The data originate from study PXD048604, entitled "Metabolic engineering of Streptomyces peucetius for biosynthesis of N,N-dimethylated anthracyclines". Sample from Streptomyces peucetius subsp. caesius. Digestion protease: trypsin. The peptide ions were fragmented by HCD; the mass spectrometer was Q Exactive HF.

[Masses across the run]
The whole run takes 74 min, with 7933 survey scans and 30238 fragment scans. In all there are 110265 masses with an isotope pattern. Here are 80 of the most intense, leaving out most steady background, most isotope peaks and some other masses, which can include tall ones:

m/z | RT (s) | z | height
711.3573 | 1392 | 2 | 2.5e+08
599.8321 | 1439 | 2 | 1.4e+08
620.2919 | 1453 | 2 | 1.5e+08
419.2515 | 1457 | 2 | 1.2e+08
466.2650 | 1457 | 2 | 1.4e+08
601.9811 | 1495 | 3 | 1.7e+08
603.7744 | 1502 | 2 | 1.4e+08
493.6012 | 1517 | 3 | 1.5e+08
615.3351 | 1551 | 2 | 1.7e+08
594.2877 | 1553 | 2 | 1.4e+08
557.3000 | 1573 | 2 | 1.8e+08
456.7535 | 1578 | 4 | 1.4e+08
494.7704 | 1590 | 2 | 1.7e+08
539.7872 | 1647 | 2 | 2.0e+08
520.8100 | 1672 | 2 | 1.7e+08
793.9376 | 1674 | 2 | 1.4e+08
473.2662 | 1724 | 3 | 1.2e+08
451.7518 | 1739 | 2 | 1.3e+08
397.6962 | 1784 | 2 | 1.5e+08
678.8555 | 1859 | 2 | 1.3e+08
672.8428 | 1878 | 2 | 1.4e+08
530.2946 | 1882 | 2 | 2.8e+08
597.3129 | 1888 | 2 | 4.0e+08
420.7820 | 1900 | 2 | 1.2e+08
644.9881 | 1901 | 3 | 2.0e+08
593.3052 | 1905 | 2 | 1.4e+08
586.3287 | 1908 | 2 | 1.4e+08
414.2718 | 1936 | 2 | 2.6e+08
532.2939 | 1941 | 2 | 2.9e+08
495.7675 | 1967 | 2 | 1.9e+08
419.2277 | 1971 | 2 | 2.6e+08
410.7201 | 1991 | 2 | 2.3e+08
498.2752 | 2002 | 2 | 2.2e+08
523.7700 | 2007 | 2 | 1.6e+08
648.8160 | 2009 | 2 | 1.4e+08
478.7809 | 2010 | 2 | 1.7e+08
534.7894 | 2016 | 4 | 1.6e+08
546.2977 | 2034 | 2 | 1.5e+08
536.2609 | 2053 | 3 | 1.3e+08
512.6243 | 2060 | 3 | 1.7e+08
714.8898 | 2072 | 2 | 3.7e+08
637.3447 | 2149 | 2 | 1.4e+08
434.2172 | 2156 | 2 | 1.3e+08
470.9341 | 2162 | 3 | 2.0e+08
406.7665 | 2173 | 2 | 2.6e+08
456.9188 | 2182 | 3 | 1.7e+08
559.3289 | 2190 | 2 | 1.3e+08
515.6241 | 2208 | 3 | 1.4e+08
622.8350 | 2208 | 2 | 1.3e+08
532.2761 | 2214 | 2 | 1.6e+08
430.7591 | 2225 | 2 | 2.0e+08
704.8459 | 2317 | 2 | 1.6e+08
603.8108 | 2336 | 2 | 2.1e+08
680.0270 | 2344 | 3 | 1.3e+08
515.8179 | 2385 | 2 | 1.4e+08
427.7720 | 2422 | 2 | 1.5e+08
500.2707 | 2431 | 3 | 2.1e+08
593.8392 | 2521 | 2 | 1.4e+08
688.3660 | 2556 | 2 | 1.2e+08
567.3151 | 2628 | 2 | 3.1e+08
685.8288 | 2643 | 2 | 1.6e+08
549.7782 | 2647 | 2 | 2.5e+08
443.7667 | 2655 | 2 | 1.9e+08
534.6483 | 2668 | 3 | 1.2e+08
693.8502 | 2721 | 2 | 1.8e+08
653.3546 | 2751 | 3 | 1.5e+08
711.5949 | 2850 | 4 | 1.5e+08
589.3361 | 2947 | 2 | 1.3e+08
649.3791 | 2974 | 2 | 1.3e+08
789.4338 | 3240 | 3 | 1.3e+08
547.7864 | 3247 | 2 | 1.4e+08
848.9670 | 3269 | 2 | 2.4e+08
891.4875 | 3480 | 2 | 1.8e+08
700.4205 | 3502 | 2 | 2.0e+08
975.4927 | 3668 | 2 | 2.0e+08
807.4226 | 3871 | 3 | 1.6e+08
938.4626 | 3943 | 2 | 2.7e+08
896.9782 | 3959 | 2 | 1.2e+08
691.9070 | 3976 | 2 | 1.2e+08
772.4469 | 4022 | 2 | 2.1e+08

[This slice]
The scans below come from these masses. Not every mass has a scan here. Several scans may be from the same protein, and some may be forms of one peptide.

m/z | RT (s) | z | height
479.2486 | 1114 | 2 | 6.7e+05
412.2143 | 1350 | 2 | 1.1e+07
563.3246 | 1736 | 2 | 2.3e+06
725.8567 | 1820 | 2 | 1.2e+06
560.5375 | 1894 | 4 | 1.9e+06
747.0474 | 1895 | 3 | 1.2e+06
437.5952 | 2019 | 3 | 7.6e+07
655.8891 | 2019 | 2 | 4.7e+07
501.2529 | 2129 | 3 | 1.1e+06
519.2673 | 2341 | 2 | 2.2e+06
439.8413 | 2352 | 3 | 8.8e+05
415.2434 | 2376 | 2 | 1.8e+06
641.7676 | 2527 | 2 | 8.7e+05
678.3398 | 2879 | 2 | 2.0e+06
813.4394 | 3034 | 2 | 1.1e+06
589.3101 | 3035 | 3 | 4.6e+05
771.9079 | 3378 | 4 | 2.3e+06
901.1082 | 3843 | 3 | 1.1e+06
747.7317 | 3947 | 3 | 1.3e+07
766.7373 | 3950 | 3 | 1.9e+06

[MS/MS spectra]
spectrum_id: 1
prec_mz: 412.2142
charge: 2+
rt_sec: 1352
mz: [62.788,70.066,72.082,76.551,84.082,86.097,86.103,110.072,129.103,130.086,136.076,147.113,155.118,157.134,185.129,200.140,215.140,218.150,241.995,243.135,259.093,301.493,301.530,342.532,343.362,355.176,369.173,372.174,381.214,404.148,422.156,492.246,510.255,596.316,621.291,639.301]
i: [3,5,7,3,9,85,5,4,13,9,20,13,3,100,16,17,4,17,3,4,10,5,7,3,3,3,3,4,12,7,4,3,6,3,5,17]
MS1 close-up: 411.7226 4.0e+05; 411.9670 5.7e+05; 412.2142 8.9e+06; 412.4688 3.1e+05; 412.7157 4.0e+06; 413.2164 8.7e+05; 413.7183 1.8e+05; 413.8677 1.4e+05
Labelled peaks: 84.08 = immonium K-NH3 | 86.10 = immonium L/I | 129.10 = y1-H2O | 130.09 = y1-NH3 | 136.08 = immonium Y | 147.11 = y1 | 157.13 = a2 | 185.13 = b2 | 200.14 = y2-H2O | 215.14 = internal LE-CO | 218.15 = y2 | 243.14 = internal LE | 259.09 = internal EE | 372.17 = internal LEE | 381.21 = y3 | 404.15 = internal EEY-H2O | 422.16 = internal EEY | 492.25 = y4-H2O | 510.26 = y4 | 621.29 = y5-H2O | 639.30 = y5
Suggested sequence: ALEEYAK
Chance of being right: 0.70
Close rivals: AIEEYAK, 0.25
Mass alone cannot separate the I and L versions.
Source protein: assimilatory sulfite reductase (ferredoxin) (nirB, A0ABY6IL03)

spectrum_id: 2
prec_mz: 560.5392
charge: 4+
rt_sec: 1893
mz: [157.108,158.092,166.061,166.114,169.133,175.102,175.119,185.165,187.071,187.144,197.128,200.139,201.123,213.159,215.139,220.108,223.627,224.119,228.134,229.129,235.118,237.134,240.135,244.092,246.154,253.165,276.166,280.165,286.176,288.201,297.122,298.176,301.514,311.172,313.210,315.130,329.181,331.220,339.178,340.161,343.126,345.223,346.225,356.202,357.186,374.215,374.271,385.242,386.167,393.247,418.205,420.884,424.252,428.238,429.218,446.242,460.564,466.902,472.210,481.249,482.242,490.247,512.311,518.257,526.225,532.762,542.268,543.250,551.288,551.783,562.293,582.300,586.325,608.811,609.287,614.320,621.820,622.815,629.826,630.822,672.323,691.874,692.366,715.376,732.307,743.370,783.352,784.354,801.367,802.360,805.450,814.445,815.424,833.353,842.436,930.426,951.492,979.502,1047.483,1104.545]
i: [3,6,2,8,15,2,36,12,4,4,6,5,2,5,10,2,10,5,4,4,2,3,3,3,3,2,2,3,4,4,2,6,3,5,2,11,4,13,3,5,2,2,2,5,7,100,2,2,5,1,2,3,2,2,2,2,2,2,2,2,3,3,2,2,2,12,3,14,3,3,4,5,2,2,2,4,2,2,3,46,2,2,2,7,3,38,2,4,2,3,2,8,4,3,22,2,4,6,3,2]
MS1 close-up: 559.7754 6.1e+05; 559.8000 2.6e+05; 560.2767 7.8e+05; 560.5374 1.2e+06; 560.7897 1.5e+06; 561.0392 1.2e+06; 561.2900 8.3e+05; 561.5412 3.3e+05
Labelled peaks: 157.11 = y1-H2O | 158.09 = y1-NH3 | 166.11 = y2++ | 175.12 = y1 | 223.63 = y3++ | 253.17 = b2-NH3 | 280.17 = internal PVT-H2O | 298.18 = internal PVT | 313.21 = y2-H2O | 331.22 = y2 | 420.88 = y11+++ | 428.24 = y3-H2O | 429.22 = y3-NH3 | 481.25 = b9-H2O++ | 482.24 = y8++ | 490.25 = b9++ | 512.31 = internal PVTLT | 532.76 = y9++ | 582.30 = y10++ | 614.32 = b6 | 621.82 = y11-H2O++ | 629.83 = b12-H2O++ | 630.82 = y11++ | 715.38 = a7 | 732.31 = y6-NH3 | 743.37 = b7 | 814.45 = a8 | 833.35 = y7-NH3 | 842.44 = b8 | 979.50 = b9 | 1047.48 = y9-NH3
Suggested sequence: LRESGAEVHPVTLTGMDDRR
Chance of being right: 0.99

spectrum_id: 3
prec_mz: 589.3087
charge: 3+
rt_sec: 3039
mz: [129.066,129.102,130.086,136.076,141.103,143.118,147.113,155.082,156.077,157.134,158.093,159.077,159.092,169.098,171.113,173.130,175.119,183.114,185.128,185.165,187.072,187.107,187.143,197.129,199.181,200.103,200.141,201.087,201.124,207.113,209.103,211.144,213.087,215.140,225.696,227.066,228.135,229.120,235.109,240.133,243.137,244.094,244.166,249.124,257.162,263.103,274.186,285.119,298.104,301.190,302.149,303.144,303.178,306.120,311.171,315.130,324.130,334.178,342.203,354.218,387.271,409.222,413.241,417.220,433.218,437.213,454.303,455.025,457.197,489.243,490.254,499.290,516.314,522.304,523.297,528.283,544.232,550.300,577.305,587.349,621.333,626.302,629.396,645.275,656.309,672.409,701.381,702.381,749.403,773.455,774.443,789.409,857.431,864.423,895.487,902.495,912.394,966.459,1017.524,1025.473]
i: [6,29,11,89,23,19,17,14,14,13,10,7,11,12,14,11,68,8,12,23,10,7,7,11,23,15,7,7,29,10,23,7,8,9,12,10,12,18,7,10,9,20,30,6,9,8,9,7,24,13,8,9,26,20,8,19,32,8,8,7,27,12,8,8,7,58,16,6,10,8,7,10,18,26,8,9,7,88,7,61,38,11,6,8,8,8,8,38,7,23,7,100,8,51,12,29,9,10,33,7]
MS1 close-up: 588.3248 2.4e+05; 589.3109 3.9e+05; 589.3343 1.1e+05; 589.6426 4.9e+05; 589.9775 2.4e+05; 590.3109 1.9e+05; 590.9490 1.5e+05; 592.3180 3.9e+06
Labelled peaks: 157.13 = internal LA-CO | 158.09 = y1-NH3 | 159.08 = internal AD-CO | 173.13 = internal LS-CO | 175.12 = y1 | 183.11 = internal LS-H2O | 185.13 = internal LA | 187.07 = internal AD | 200.10 = internal AQ | 201.09 = internal AE | 201.12 = internal LS | 209.10 = b2 | 229.12 = internal DL | 244.09 = internal QD | 257.16 = y2-NH3 | 274.19 = y2 | 306.12 = b3-H2O | 311.17 = b6++ | 315.13 = internal AQD | 324.13 = b3 | 342.20 = internal DLL | 387.27 = y3 | 409.22 = a4 | 413.24 = internal ADLL | 437.21 = b4 | 499.29 = y4-NH3 | 516.31 = y4 | 522.30 = a5 | 550.30 = b5 | 587.35 = y5 | 621.33 = b6 | 702.38 = y6 | 789.41 = y7 | 864.42 = b8 | 902.50 = y8 | 1017.52 = y9
Suggested sequence: HADLLAQDLSDAELVR
Chance of being right: 0.99
Source protein: assimilatory sulfite reductase (ferredoxin) (nirB, A0ABY6IL03)

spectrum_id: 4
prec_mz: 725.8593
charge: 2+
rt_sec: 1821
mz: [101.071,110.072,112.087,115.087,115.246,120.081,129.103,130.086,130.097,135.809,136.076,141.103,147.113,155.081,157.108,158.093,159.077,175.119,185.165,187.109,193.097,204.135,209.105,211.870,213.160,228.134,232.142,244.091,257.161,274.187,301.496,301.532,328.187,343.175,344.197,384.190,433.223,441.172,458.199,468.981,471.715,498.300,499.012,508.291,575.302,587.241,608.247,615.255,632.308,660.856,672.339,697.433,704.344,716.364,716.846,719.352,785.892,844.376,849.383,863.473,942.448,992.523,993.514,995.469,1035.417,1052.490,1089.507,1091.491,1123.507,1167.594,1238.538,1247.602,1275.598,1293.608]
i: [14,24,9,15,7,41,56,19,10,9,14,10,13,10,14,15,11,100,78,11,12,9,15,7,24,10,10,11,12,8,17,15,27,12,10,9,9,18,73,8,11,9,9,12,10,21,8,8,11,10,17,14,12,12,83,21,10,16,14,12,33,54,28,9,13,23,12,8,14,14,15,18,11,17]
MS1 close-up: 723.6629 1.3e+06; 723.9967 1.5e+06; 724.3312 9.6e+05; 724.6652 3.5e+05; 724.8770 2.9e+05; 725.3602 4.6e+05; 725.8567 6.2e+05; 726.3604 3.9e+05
Labelled peaks: 110.07 = immonium H | 120.08 = immonium F | 129.10 = y1-H2O | 130.09 = y1-NH3 | 136.08 = immonium Y | 147.11 = y1 | 185.17 = a2 | 187.11 = y2-NH3 | 204.14 = y2 | 213.16 = b2 | 328.19 = b3 | 575.30 = y5 | 632.31 = y6 | 716.85 = prec-H2O++ | 719.35 = y7 | 995.47 = y9 | 1052.49 = y10 | 1123.51 = y11 | 1238.54 = y12
Suggested sequence: LVDAGFESGHAYGK
Chance of being right: 0.90
Source protein: assimilatory sulfite reductase (ferredoxin) (nirB, A0ABY6IL03)

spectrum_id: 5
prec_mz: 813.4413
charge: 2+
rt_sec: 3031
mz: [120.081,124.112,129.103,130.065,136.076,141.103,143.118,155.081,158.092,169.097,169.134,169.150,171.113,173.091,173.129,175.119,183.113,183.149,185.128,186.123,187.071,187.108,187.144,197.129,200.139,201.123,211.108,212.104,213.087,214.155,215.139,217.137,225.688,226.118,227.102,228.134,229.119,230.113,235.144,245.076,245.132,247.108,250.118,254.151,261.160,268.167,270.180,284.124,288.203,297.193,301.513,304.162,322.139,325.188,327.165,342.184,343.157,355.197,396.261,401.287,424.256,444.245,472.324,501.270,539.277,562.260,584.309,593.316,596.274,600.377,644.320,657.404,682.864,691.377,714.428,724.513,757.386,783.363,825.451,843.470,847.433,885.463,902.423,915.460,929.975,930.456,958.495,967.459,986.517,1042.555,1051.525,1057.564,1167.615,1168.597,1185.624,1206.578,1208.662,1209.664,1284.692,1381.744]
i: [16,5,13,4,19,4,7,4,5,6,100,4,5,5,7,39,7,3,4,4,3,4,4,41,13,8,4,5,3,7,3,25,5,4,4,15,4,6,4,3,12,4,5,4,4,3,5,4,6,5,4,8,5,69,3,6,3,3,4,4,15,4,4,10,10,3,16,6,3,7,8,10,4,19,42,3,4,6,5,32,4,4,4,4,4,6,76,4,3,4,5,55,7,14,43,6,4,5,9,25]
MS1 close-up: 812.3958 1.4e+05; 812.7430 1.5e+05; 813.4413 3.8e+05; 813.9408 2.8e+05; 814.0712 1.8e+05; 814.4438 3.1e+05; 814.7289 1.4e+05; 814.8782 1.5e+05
Labelled peaks: 158.09 = y1-NH3 | 169.13 = internal PV-CO | 175.12 = y1 | 185.13 = internal AL | 187.07 = internal EG | 197.13 = internal PV | 200.14 = internal VQ-CO | 217.14 = a2 | 228.13 = internal VQ | 245.08 = internal DE | 245.13 = b2 | 288.20 = y2 | 325.19 = internal PVQ | 342.18 = b3 | 401.29 = y3 | 424.26 = internal PVQV | 472.32 = y4 | 584.31 = y12-H2O++ | 593.32 = y12++ | 600.38 = y6 | 657.40 = y7 | 682.86 = y14-NH3++ | 691.38 = y14++ | 714.43 = y8 | 825.45 = y9-H2O | 843.47 = y9 | 958.50 = y10 | 1057.56 = y11 | 1167.62 = y12-H2O | 1168.60 = y12-NH3 | 1185.62 = y12 | 1284.69 = y13 | 1381.74 = y14
Suggested sequence: LMPVQVDEGGGAALLR
Chance of being right: 0.99
Source protein: assimilatory sulfite reductase (ferredoxin) (nirB, A0ABY6IL03)

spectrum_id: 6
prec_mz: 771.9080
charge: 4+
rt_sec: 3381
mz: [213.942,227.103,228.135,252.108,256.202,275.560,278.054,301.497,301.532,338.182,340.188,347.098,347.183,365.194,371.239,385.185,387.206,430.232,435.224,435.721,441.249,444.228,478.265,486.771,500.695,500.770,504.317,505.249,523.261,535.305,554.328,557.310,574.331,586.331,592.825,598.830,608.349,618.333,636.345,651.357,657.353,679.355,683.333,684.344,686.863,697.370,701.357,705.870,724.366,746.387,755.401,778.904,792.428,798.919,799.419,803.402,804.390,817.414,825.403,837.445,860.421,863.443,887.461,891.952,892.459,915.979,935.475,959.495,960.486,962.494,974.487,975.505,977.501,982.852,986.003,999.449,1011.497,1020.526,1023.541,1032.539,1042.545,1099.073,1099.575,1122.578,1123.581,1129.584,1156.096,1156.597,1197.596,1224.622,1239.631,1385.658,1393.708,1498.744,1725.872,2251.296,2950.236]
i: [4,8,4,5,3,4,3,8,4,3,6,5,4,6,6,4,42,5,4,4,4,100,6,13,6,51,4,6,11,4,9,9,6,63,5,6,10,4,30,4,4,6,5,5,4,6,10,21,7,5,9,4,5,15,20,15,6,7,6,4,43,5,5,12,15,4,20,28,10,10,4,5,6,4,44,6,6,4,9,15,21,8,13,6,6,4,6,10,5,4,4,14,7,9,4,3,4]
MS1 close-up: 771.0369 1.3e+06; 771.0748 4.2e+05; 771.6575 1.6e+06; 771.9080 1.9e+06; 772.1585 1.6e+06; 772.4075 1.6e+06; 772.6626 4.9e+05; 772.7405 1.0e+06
Labelled peaks: 227.10 = internal PE | 228.14 = y4-NH3++ | 252.11 = internal HN | 365.19 = internal IHN | 371.24 = y3 | 387.21 = b8++ | 435.22 = b9-H2O++ | 435.72 = b9-NH3++ | 444.23 = b9++ | 500.77 = b10++ | 505.25 = b6-H2O | 523.26 = b6 | 557.31 = b11++ | 586.33 = y6 | 592.83 = y11++ | 598.83 = b12-H2O++ | 608.35 = a7 | 618.33 = b7-H2O | 636.35 = b7 | 651.36 = b13++ | 657.35 = y12++ | 684.34 = y7-NH3 | 697.37 = y13-NH3++ | 701.36 = y7 | 705.87 = y13++ | 746.39 = y14-H2O++ | 755.40 = y14++ | 778.90 = b15-H2O++ | 798.92 = y15++ | 799.42 = y15++ isotope | 837.45 = b16++ | 887.46 = b9 | 891.95 = y16++ | 892.46 = y16++ isotope | 935.48 = y17++ | 977.50 = y18-NH3++ | 982.85 = y28+++ | 986.00 = y18++ | 1042.55 = y19++ | 1099.07 = y20++ | 1099.58 = y20++ isotope | 1156.10 = y21++ | 1156.60 = y21++ isotope | 1224.62 = y22++ | 1393.71 = y13-NH3
Suggested sequence: HAGGTVIHNLITSWSVPEVVREN[+0.9840]GGTPVR selected as M+1
Chance of being right: 0.90

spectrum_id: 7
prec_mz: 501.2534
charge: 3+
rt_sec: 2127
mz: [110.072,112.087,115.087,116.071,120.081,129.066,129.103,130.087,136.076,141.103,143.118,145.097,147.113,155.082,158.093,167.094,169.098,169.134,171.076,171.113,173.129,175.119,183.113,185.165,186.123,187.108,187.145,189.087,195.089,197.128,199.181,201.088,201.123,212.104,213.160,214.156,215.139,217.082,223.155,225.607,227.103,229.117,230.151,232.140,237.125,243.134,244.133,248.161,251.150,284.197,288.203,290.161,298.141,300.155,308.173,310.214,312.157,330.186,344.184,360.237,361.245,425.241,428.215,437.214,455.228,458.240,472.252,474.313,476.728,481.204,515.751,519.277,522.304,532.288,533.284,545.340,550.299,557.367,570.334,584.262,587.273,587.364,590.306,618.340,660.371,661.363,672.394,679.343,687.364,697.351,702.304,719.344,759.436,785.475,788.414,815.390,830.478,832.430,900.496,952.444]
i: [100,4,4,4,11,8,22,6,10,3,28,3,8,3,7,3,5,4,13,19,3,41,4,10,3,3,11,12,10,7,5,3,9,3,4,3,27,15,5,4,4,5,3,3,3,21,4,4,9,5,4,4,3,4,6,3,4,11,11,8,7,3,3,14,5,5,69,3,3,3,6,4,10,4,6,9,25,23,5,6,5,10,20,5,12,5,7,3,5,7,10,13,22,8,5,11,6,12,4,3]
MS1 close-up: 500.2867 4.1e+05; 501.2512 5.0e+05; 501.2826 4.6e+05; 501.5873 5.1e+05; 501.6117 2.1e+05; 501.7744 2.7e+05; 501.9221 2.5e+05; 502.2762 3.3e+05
Labelled peaks: 110.07 = immonium H | 112.09 = immonium R-NH3 | 158.09 = y1-NH3 | 167.09 = a2 | 175.12 = y1 | 195.09 = b2 | 290.16 = b3-H2O | 298.14 = internal PAE | 300.16 = internal GIE | 308.17 = b3 | 344.18 = b6++ | 437.21 = b4 | 455.23 = y4-NH3 | 458.24 = b8++ | 472.25 = y4 | 476.73 = y8++ | 481.20 = internal HLDD | 515.75 = b9++ | 522.30 = a5 | 532.29 = b5-H2O | 550.30 = b5 | 587.27 = y5 | 687.36 = b6 | 702.30 = y6 | 815.39 = y7 | 952.44 = y8
Suggested sequence: HGIELHLDDPAER
Chance of being right: 0.99
Source protein: assimilatory sulfite reductase (ferredoxin) (nirB, A0ABY6IL03)

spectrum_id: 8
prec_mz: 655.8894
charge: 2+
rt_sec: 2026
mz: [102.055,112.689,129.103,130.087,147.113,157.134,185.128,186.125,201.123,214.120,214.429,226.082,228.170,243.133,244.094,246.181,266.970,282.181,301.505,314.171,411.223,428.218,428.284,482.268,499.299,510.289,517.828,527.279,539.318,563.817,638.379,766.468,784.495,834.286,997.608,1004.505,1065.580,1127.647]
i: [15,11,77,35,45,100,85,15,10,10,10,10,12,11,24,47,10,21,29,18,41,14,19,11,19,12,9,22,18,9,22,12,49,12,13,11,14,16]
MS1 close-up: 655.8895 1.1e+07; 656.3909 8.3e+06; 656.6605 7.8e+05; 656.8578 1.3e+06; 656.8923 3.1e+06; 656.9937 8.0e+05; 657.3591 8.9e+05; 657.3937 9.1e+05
Labelled peaks: 102.06 = immonium E | 129.10 = y1-H2O | 130.09 = y1-NH3 | 147.11 = y1 | 157.13 = a2 | 185.13 = b2 | 186.13 = internal NV-CO | 214.12 = internal NV | 226.08 = internal EN-H2O | 228.17 = y2-H2O | 243.13 = internal LE | 244.09 = internal EN | 246.18 = y2 | 282.18 = internal PAL | 314.17 = b3 | 411.22 = internal PALE | 428.22 = b4 | 499.30 = y9++ | 510.29 = internal PALEV | 527.28 = b5 | 563.82 = y10++ | 638.38 = y6-H2O | 766.47 = y7-H2O | 784.50 = y7 | 997.61 = y9 | 1065.58 = b10
Suggested sequence: ALENVKPALEVK
Chance of being right: 0.99

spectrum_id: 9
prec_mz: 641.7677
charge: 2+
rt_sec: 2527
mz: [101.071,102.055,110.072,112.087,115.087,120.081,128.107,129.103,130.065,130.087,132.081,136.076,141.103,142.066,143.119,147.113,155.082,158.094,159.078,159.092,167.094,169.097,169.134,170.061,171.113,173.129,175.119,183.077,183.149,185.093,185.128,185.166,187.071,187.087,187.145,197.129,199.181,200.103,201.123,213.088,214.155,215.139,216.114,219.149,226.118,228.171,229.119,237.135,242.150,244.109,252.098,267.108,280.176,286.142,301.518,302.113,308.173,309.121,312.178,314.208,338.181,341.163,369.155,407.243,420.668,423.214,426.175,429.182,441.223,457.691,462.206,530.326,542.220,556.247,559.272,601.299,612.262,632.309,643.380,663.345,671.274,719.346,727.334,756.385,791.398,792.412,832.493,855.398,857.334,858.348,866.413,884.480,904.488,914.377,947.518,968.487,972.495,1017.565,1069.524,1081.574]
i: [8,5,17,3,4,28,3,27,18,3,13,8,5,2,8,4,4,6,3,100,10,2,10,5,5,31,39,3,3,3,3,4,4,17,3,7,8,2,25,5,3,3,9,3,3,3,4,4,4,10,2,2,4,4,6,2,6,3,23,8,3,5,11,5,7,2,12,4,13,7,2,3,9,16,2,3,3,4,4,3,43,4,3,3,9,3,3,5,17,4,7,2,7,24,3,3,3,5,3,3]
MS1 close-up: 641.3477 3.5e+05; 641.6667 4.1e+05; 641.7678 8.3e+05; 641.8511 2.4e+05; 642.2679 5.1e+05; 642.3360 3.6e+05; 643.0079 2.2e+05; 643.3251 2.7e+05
Labelled peaks: 101.07 = immonium Q | 102.06 = immonium E | 110.07 = immonium H | 112.09 = immonium R-NH3 | 155.08 = a2 | 158.09 = y1-NH3 | 159.09 = immonium W | 175.12 = y1 | 183.08 = b2 | 216.11 = internal WG-CO | 244.11 = internal WG | 267.11 = internal EH | 302.11 = internal WD | 312.18 = y2 | 341.16 = a3 | 369.16 = b3 | 420.67 = y6-NH3++ | 423.21 = y3-H2O | 426.18 = b4 | 429.18 = y6++ | 441.22 = y3 | 457.69 = y7++ | 542.22 = y8-NH3++ | 556.25 = y4 | 612.26 = b5 | 671.27 = y5 | 914.38 = y7
Suggested sequence: [-17.0265]-QAWGWDDEHR
Chance of being right: 0.99
Likely interfering peptide: TVLIQEM[+15.9949]IYR [z=2] - 201.12 = b2 | 314.21 = b3 | 338.18 = y2 | 855.40 = y6 | 968.49 = y7 | 1081.57 = y8

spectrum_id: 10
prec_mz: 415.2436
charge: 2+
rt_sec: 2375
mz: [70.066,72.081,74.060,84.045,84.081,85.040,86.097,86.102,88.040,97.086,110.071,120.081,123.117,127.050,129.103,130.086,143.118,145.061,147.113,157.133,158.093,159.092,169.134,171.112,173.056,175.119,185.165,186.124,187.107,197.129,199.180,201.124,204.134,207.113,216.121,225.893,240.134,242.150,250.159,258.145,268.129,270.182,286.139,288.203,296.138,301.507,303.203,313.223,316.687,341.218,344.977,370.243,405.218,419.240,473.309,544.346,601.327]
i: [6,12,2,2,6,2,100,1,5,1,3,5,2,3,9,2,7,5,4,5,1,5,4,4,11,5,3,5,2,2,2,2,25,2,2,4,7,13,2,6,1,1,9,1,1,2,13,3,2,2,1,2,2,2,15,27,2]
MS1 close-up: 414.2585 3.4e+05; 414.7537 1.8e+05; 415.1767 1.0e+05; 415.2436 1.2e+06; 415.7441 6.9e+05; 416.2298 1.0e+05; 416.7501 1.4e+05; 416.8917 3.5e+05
Labelled peaks: 72.08 = immonium V | 84.08 = immonium K-NH3 | 86.10 = immonium L/I | 88.04 = a1 | 129.10 = y1-H2O | 130.09 = y1-NH3 | 143.12 = internal GL-CO | 145.06 = a2 | 147.11 = y1 | 171.11 = internal GL | 173.06 = b2 | 186.12 = y2-H2O | 187.11 = y2-NH3 | 204.13 = y2 | 242.15 = internal GLA | 258.15 = a3 | 268.13 = b3-H2O | 270.18 = internal GLV | 286.14 = b3 | 303.20 = y3 | 341.22 = internal AGLV | 473.31 = y5 | 544.35 = y6
Suggested sequence: DGLAGLVGK
Chance of being right: 0.99

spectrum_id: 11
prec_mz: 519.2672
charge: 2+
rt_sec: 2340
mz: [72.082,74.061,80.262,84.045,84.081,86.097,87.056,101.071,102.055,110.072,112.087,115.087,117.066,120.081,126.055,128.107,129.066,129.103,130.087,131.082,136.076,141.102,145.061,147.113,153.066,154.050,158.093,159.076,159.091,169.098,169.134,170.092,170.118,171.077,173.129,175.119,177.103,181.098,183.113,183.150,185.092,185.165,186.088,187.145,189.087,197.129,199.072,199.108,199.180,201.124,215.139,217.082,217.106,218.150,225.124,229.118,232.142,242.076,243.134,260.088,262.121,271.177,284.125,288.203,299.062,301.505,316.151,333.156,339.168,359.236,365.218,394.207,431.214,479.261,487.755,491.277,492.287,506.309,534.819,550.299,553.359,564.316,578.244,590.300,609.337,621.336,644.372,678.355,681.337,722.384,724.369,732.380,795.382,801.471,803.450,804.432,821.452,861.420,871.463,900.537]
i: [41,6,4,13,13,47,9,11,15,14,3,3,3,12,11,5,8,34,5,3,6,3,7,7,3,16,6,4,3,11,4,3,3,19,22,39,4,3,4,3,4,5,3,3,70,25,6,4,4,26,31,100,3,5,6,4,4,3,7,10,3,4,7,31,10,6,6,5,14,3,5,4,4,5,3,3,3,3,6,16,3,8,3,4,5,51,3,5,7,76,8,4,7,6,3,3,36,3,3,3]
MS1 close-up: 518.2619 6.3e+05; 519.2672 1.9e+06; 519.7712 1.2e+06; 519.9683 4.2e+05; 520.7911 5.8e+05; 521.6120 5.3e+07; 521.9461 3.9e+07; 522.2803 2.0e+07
Labelled peaks: 72.08 = immonium V | 74.06 = immonium T | 84.05 = immonium E-H2O | 86.10 = immonium L/I | 102.06 = immonium E | 112.09 = immonium R-NH3 | 120.08 = immonium F | 131.08 = internal TG-CO | 158.09 = y1-NH3 | 159.08 = internal TG | 173.13 = internal VT-CO | 175.12 = y1 | 183.11 = internal VT-H2O | 189.09 = a2 | 199.07 = b2-H2O | 201.12 = internal VT | 215.14 = internal EL-CO | 217.08 = b2 | 225.12 = internal EL-H2O | 229.12 = internal EV | 243.13 = internal EL | 271.18 = y2-NH3 | 288.20 = y2 | 316.15 = b3 | 564.32 = y4 | 621.34 = y5 | 722.38 = y6 | 804.43 = y7-NH3 | 821.45 = y7
Suggested sequence: SEVTGFELR
Chance of being right: 0.99

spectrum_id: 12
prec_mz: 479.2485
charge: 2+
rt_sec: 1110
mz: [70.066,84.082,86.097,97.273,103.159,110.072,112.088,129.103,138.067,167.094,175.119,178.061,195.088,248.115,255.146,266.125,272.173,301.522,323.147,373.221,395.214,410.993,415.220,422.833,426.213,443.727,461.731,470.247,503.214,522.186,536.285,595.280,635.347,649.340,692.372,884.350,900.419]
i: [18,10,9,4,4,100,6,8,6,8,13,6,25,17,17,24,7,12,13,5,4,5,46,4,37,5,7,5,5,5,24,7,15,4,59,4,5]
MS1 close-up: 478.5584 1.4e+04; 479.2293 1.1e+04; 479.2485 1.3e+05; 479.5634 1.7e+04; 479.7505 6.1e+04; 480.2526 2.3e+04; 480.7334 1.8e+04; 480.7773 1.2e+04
Labelled peaks: 70.07 = immonium P | 110.07 = immonium H | 112.09 = immonium R-NH3 | 167.09 = internal GH-CO | 175.12 = y1 | 195.09 = internal GH | 248.12 = b3-H2O | 255.15 = y2-NH3 | 266.13 = b3 | 272.17 = y2 | 323.15 = b4 | 373.22 = y3 | 415.22 = y7++ | 443.73 = y8++ | 470.25 = prec-H2O++ | 536.29 = y4 | 635.35 = y5 | 692.37 = y6
Suggested sequence: AGHGVYTPR
Chance of being right: 0.99

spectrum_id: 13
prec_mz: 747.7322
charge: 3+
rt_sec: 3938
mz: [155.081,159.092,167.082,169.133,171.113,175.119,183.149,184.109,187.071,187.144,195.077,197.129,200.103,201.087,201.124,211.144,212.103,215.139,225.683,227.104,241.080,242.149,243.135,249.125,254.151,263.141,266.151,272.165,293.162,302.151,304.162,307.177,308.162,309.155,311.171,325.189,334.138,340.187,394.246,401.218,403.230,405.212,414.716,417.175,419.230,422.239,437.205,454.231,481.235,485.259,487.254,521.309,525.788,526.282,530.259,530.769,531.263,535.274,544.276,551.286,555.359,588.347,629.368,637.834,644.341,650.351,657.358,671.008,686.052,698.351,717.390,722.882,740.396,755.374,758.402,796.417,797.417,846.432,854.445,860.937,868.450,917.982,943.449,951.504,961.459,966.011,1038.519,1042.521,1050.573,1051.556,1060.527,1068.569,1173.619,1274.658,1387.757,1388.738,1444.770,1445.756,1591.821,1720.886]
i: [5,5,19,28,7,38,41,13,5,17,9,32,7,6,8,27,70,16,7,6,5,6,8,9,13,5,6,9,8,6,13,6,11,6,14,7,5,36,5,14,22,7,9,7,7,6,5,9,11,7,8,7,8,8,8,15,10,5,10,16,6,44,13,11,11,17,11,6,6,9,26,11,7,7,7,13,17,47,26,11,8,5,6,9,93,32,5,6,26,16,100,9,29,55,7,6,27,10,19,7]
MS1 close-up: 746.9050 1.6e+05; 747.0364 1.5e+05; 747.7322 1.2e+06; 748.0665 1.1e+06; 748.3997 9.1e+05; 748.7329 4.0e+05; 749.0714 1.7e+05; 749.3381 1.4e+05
Labelled peaks: 169.13 = a2 | 171.11 = internal GI | 175.12 = y1 | 183.15 = internal PL-CO | 184.11 = internal PN-CO | 187.07 = internal EG | 187.14 = internal IT-CO | 197.13 = b2 | 211.14 = internal PL | 212.10 = internal PN | 215.14 = internal IT | 243.14 = internal LE | 293.16 = b3-H2O | 304.16 = y2 | 309.16 = internal PNP | 311.17 = b3 | 325.19 = internal NPL | 334.14 = internal EFG | 340.19 = internal PLE | 403.23 = y3 | 414.72 = y7-H2O++ | 419.23 = internal FGIT | 422.24 = internal PNPL | 454.23 = internal NPLE | 481.24 = y8++ | 487.25 = internal PLEF | 521.31 = b5 | 530.77 = y9++ | 544.28 = internal PLEFG | 551.29 = internal PNPLE | 588.35 = y5 | 637.83 = y11++ | 644.34 = y17+++ | 650.35 = b6 | 657.36 = internal PLEFGI | 698.35 = internal PNPLEF | 717.39 = y6 | 722.88 = y13++ | 796.42 = y14++ | 797.42 = b7 | 846.43 = y7 | 854.45 = b8 | 860.94 = y15++ | 943.45 = y8-H2O | 961.46 = y8 | 966.01 = y17++ | 1042.52 = y9-H2O | 1050.57 = b10-H2O | 1051.56 = b10-NH3 | 1060.53 = y9 | 1068.57 = b10 | 1173.62 = y10 | 1274.66 = y11 | 1387.76 = y12 | 1444.77 = y13 | 1591.82 = y14 | 1720.89 = y15
Suggested sequence: VPNPLEFGITIVDEEGKVER
Chance of being right: 0.99

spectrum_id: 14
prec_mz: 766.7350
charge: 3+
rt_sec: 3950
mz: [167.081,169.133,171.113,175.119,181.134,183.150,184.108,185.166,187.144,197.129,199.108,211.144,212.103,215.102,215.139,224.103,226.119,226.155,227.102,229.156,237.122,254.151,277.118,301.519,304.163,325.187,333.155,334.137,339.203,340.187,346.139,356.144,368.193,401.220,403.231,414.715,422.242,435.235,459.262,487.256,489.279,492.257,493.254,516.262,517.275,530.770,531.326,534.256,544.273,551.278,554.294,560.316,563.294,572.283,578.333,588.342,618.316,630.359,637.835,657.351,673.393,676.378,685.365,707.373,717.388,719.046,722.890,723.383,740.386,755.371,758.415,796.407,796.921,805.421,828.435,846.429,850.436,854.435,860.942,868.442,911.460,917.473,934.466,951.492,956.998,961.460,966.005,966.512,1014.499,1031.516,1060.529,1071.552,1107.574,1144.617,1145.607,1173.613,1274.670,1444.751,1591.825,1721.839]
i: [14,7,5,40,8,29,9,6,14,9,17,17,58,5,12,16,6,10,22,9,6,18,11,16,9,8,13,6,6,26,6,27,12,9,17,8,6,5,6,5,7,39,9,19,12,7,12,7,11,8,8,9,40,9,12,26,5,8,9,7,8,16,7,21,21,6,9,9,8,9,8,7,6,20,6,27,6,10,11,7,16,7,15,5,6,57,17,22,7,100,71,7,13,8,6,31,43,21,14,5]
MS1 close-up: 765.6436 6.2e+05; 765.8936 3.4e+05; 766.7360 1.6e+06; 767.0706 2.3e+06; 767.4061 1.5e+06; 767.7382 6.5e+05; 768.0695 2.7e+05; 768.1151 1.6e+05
Relative to scan 13, the neutral mass is about 57.01 Da heavier. Recurring here: that scan's y11, y11++, y13, y13++, y14, y14++, y15++ and y17++. Shifted by that mass: that scan's b6 to 707.37, b7 to 854.44, b8 to 911.46.
Labelled peaks: 171.11 = internal GI | 175.12 = y1 | 183.15 = internal PL-CO | 184.11 = internal PN-CO | 187.14 = internal IT-CO | 197.13 = internal IT-H2O | 211.14 = internal PL | 212.10 = internal PN | 215.10 = internal VD | 215.14 = internal IT | 226.16 = a2 | 254.15 = b2 | 277.12 = internal EF | 304.16 = y2 | 325.19 = internal NPL | 334.14 = internal EFG | 340.19 = internal PLE | 368.19 = b3 | 403.23 = y3 | 414.72 = y7-H2O++ | 422.24 = internal PNPL | 487.26 = internal PLEF | 530.77 = y9++ | 531.33 = y4 | 560.32 = b5-H2O | 578.33 = b5 | 588.34 = y5 | 637.84 = y11++ | 685.37 = y12-H2O++ | 707.37 = b6 | 717.39 = y6 | 722.89 = y13++ | 796.41 = y14++ | 828.44 = y7-H2O | 846.43 = y7 | 854.44 = b7 | 860.94 = y15++ | 911.46 = b8 | 917.47 = y16++ | 957.00 = y17-H2O++ | 961.46 = y8 | 966.01 = y17++ | 966.51 = y17++ isotope | 1014.50 = y18-NH3++ | 1060.53 = y9 | 1071.55 = y19++ | 1107.57 = b10-H2O | 1173.61 = y10 | 1274.67 = y11 | 1444.75 = y13 | 1591.83 = y14
Suggested sequence: [+57.0215]-VPNPLEFGITIVDEEGKVER
Chance of being right: 0.70

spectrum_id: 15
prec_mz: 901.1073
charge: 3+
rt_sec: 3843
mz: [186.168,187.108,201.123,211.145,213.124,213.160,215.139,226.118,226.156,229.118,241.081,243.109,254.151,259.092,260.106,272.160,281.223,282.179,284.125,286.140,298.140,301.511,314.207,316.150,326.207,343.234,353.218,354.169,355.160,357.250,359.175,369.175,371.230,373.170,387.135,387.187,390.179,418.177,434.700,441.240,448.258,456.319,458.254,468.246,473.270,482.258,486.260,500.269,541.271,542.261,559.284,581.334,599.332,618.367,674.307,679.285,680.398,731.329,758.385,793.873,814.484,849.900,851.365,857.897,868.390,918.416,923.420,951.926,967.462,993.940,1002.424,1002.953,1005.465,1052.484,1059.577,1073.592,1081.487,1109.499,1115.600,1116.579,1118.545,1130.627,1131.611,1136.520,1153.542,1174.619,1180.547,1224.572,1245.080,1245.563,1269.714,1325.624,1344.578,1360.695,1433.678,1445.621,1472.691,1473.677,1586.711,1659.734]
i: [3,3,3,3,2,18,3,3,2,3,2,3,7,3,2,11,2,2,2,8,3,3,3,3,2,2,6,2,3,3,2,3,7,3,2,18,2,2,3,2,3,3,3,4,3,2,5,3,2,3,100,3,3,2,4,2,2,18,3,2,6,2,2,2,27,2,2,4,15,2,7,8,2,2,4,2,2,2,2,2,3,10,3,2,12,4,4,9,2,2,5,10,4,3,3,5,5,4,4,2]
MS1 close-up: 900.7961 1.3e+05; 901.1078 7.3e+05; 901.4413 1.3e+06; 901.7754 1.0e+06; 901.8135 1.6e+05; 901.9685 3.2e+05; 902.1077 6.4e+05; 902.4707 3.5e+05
Labelled peaks: 201.12 = internal VT | 213.16 = b2 | 215.14 = internal LT | 229.12 = internal LD | 243.11 = internal QN | 254.15 = internal LTG-H2O | 260.11 = internal MQ | 272.16 = internal LTG | 286.14 = internal GLD | 298.14 = internal DVT-H2O | 314.21 = b3 | 316.15 = internal DVT | 343.23 = a4 | 353.22 = b4-H2O | 371.23 = b4 | 373.17 = internal DVTG | 387.19 = internal TGLD | 390.18 = internal QNF | 418.18 = internal TGMQ | 434.70 = y8++ | 541.27 = y5-H2O | 542.26 = y5-NH3 | 559.28 = y5 | 581.33 = b6-H2O | 599.33 = b6 | 674.31 = y6 | 680.40 = b7-H2O | 731.33 = y7 | 793.87 = y14++ | 851.37 = y8-NH3 | 857.90 = y15++ | 868.39 = y8 | 923.42 = y16++ | 951.93 = y17++ | 967.46 = y9 | 993.94 = y18-NH3++ | 1109.50 = y20++ | 1136.52 = y10-NH3 | 1153.54 = y10 | 1224.57 = y11 | 1245.08 = y23++ | 1325.62 = y12 | 1472.69 = y13 | 1586.71 = y14
Suggested sequence: VLTGLDVTGMQNFTAWVHGDPSAER
Chance of being right: 0.99

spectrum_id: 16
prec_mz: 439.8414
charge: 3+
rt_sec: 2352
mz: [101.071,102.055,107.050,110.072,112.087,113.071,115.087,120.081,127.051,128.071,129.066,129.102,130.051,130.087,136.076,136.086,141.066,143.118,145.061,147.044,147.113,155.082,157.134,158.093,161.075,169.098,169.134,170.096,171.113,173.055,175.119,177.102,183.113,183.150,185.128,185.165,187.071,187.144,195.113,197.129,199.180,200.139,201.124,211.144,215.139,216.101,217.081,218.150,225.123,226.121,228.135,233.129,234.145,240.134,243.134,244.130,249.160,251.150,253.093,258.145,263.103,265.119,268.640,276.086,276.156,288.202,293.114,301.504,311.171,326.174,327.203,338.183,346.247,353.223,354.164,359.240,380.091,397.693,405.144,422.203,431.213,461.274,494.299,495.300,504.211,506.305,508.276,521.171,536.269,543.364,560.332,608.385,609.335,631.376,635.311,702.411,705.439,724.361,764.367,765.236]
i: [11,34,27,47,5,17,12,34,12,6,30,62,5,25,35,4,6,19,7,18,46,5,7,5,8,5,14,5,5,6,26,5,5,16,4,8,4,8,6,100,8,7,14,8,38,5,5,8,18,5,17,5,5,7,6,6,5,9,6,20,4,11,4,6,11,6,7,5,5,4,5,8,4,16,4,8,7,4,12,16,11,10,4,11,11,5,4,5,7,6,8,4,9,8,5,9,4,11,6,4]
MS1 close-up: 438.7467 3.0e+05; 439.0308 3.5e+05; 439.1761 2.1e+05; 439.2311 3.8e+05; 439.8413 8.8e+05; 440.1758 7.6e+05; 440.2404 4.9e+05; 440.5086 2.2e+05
Labelled peaks: no ion series assigned
Suggested sequence: unknown

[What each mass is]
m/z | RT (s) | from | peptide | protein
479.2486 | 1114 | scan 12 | AGHGVYTPR | -
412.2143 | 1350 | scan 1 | ALEEYAK (I or L uncertain) | nirB
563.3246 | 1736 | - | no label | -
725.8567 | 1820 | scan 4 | LVDAGFESGHAYGK | nirB
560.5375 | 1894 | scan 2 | LRESGAEVHPVTLTGMDDRR | -
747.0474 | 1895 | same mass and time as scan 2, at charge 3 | LRESGAEVHPVTLTGMDDRR | -
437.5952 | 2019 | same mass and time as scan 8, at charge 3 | ALENVKPALEVK | -
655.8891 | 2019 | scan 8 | ALENVKPALEVK | -
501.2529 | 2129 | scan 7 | HGIELHLDDPAER | nirB
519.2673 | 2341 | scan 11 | SEVTGFELR | -
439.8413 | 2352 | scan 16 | no label | -
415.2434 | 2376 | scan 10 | DGLAGLVGK | -
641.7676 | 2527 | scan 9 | [-17.0265]-QAWGWDDEHR | -
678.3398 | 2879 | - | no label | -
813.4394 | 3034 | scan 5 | LMPVQVDEGGGAALLR | nirB
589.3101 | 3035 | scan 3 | HADLLAQDLSDAELVR | nirB
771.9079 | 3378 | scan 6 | HAGGTVIHNLITSWSVPEVVREN[+0.9840]GGTPVR selected as M+1 | -
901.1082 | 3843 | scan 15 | VLTGLDVTGMQNFTAWVHGDPSAER | -
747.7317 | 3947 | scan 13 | VPNPLEFGITIVDEEGKVER | -
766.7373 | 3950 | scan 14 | [+57.0215]-VPNPLEFGITIVDEEGKVER (uncertain) | -

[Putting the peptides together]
- Scans 1, 3, 4, 5 and 7: 5 peptides of assimilatory sulfite reductase (ferredoxin) (nirB, A0ABY6IL03). These scans cover residues 76-88, 141-147, 184-199, 632-645 and 728-743 of its 863 residues.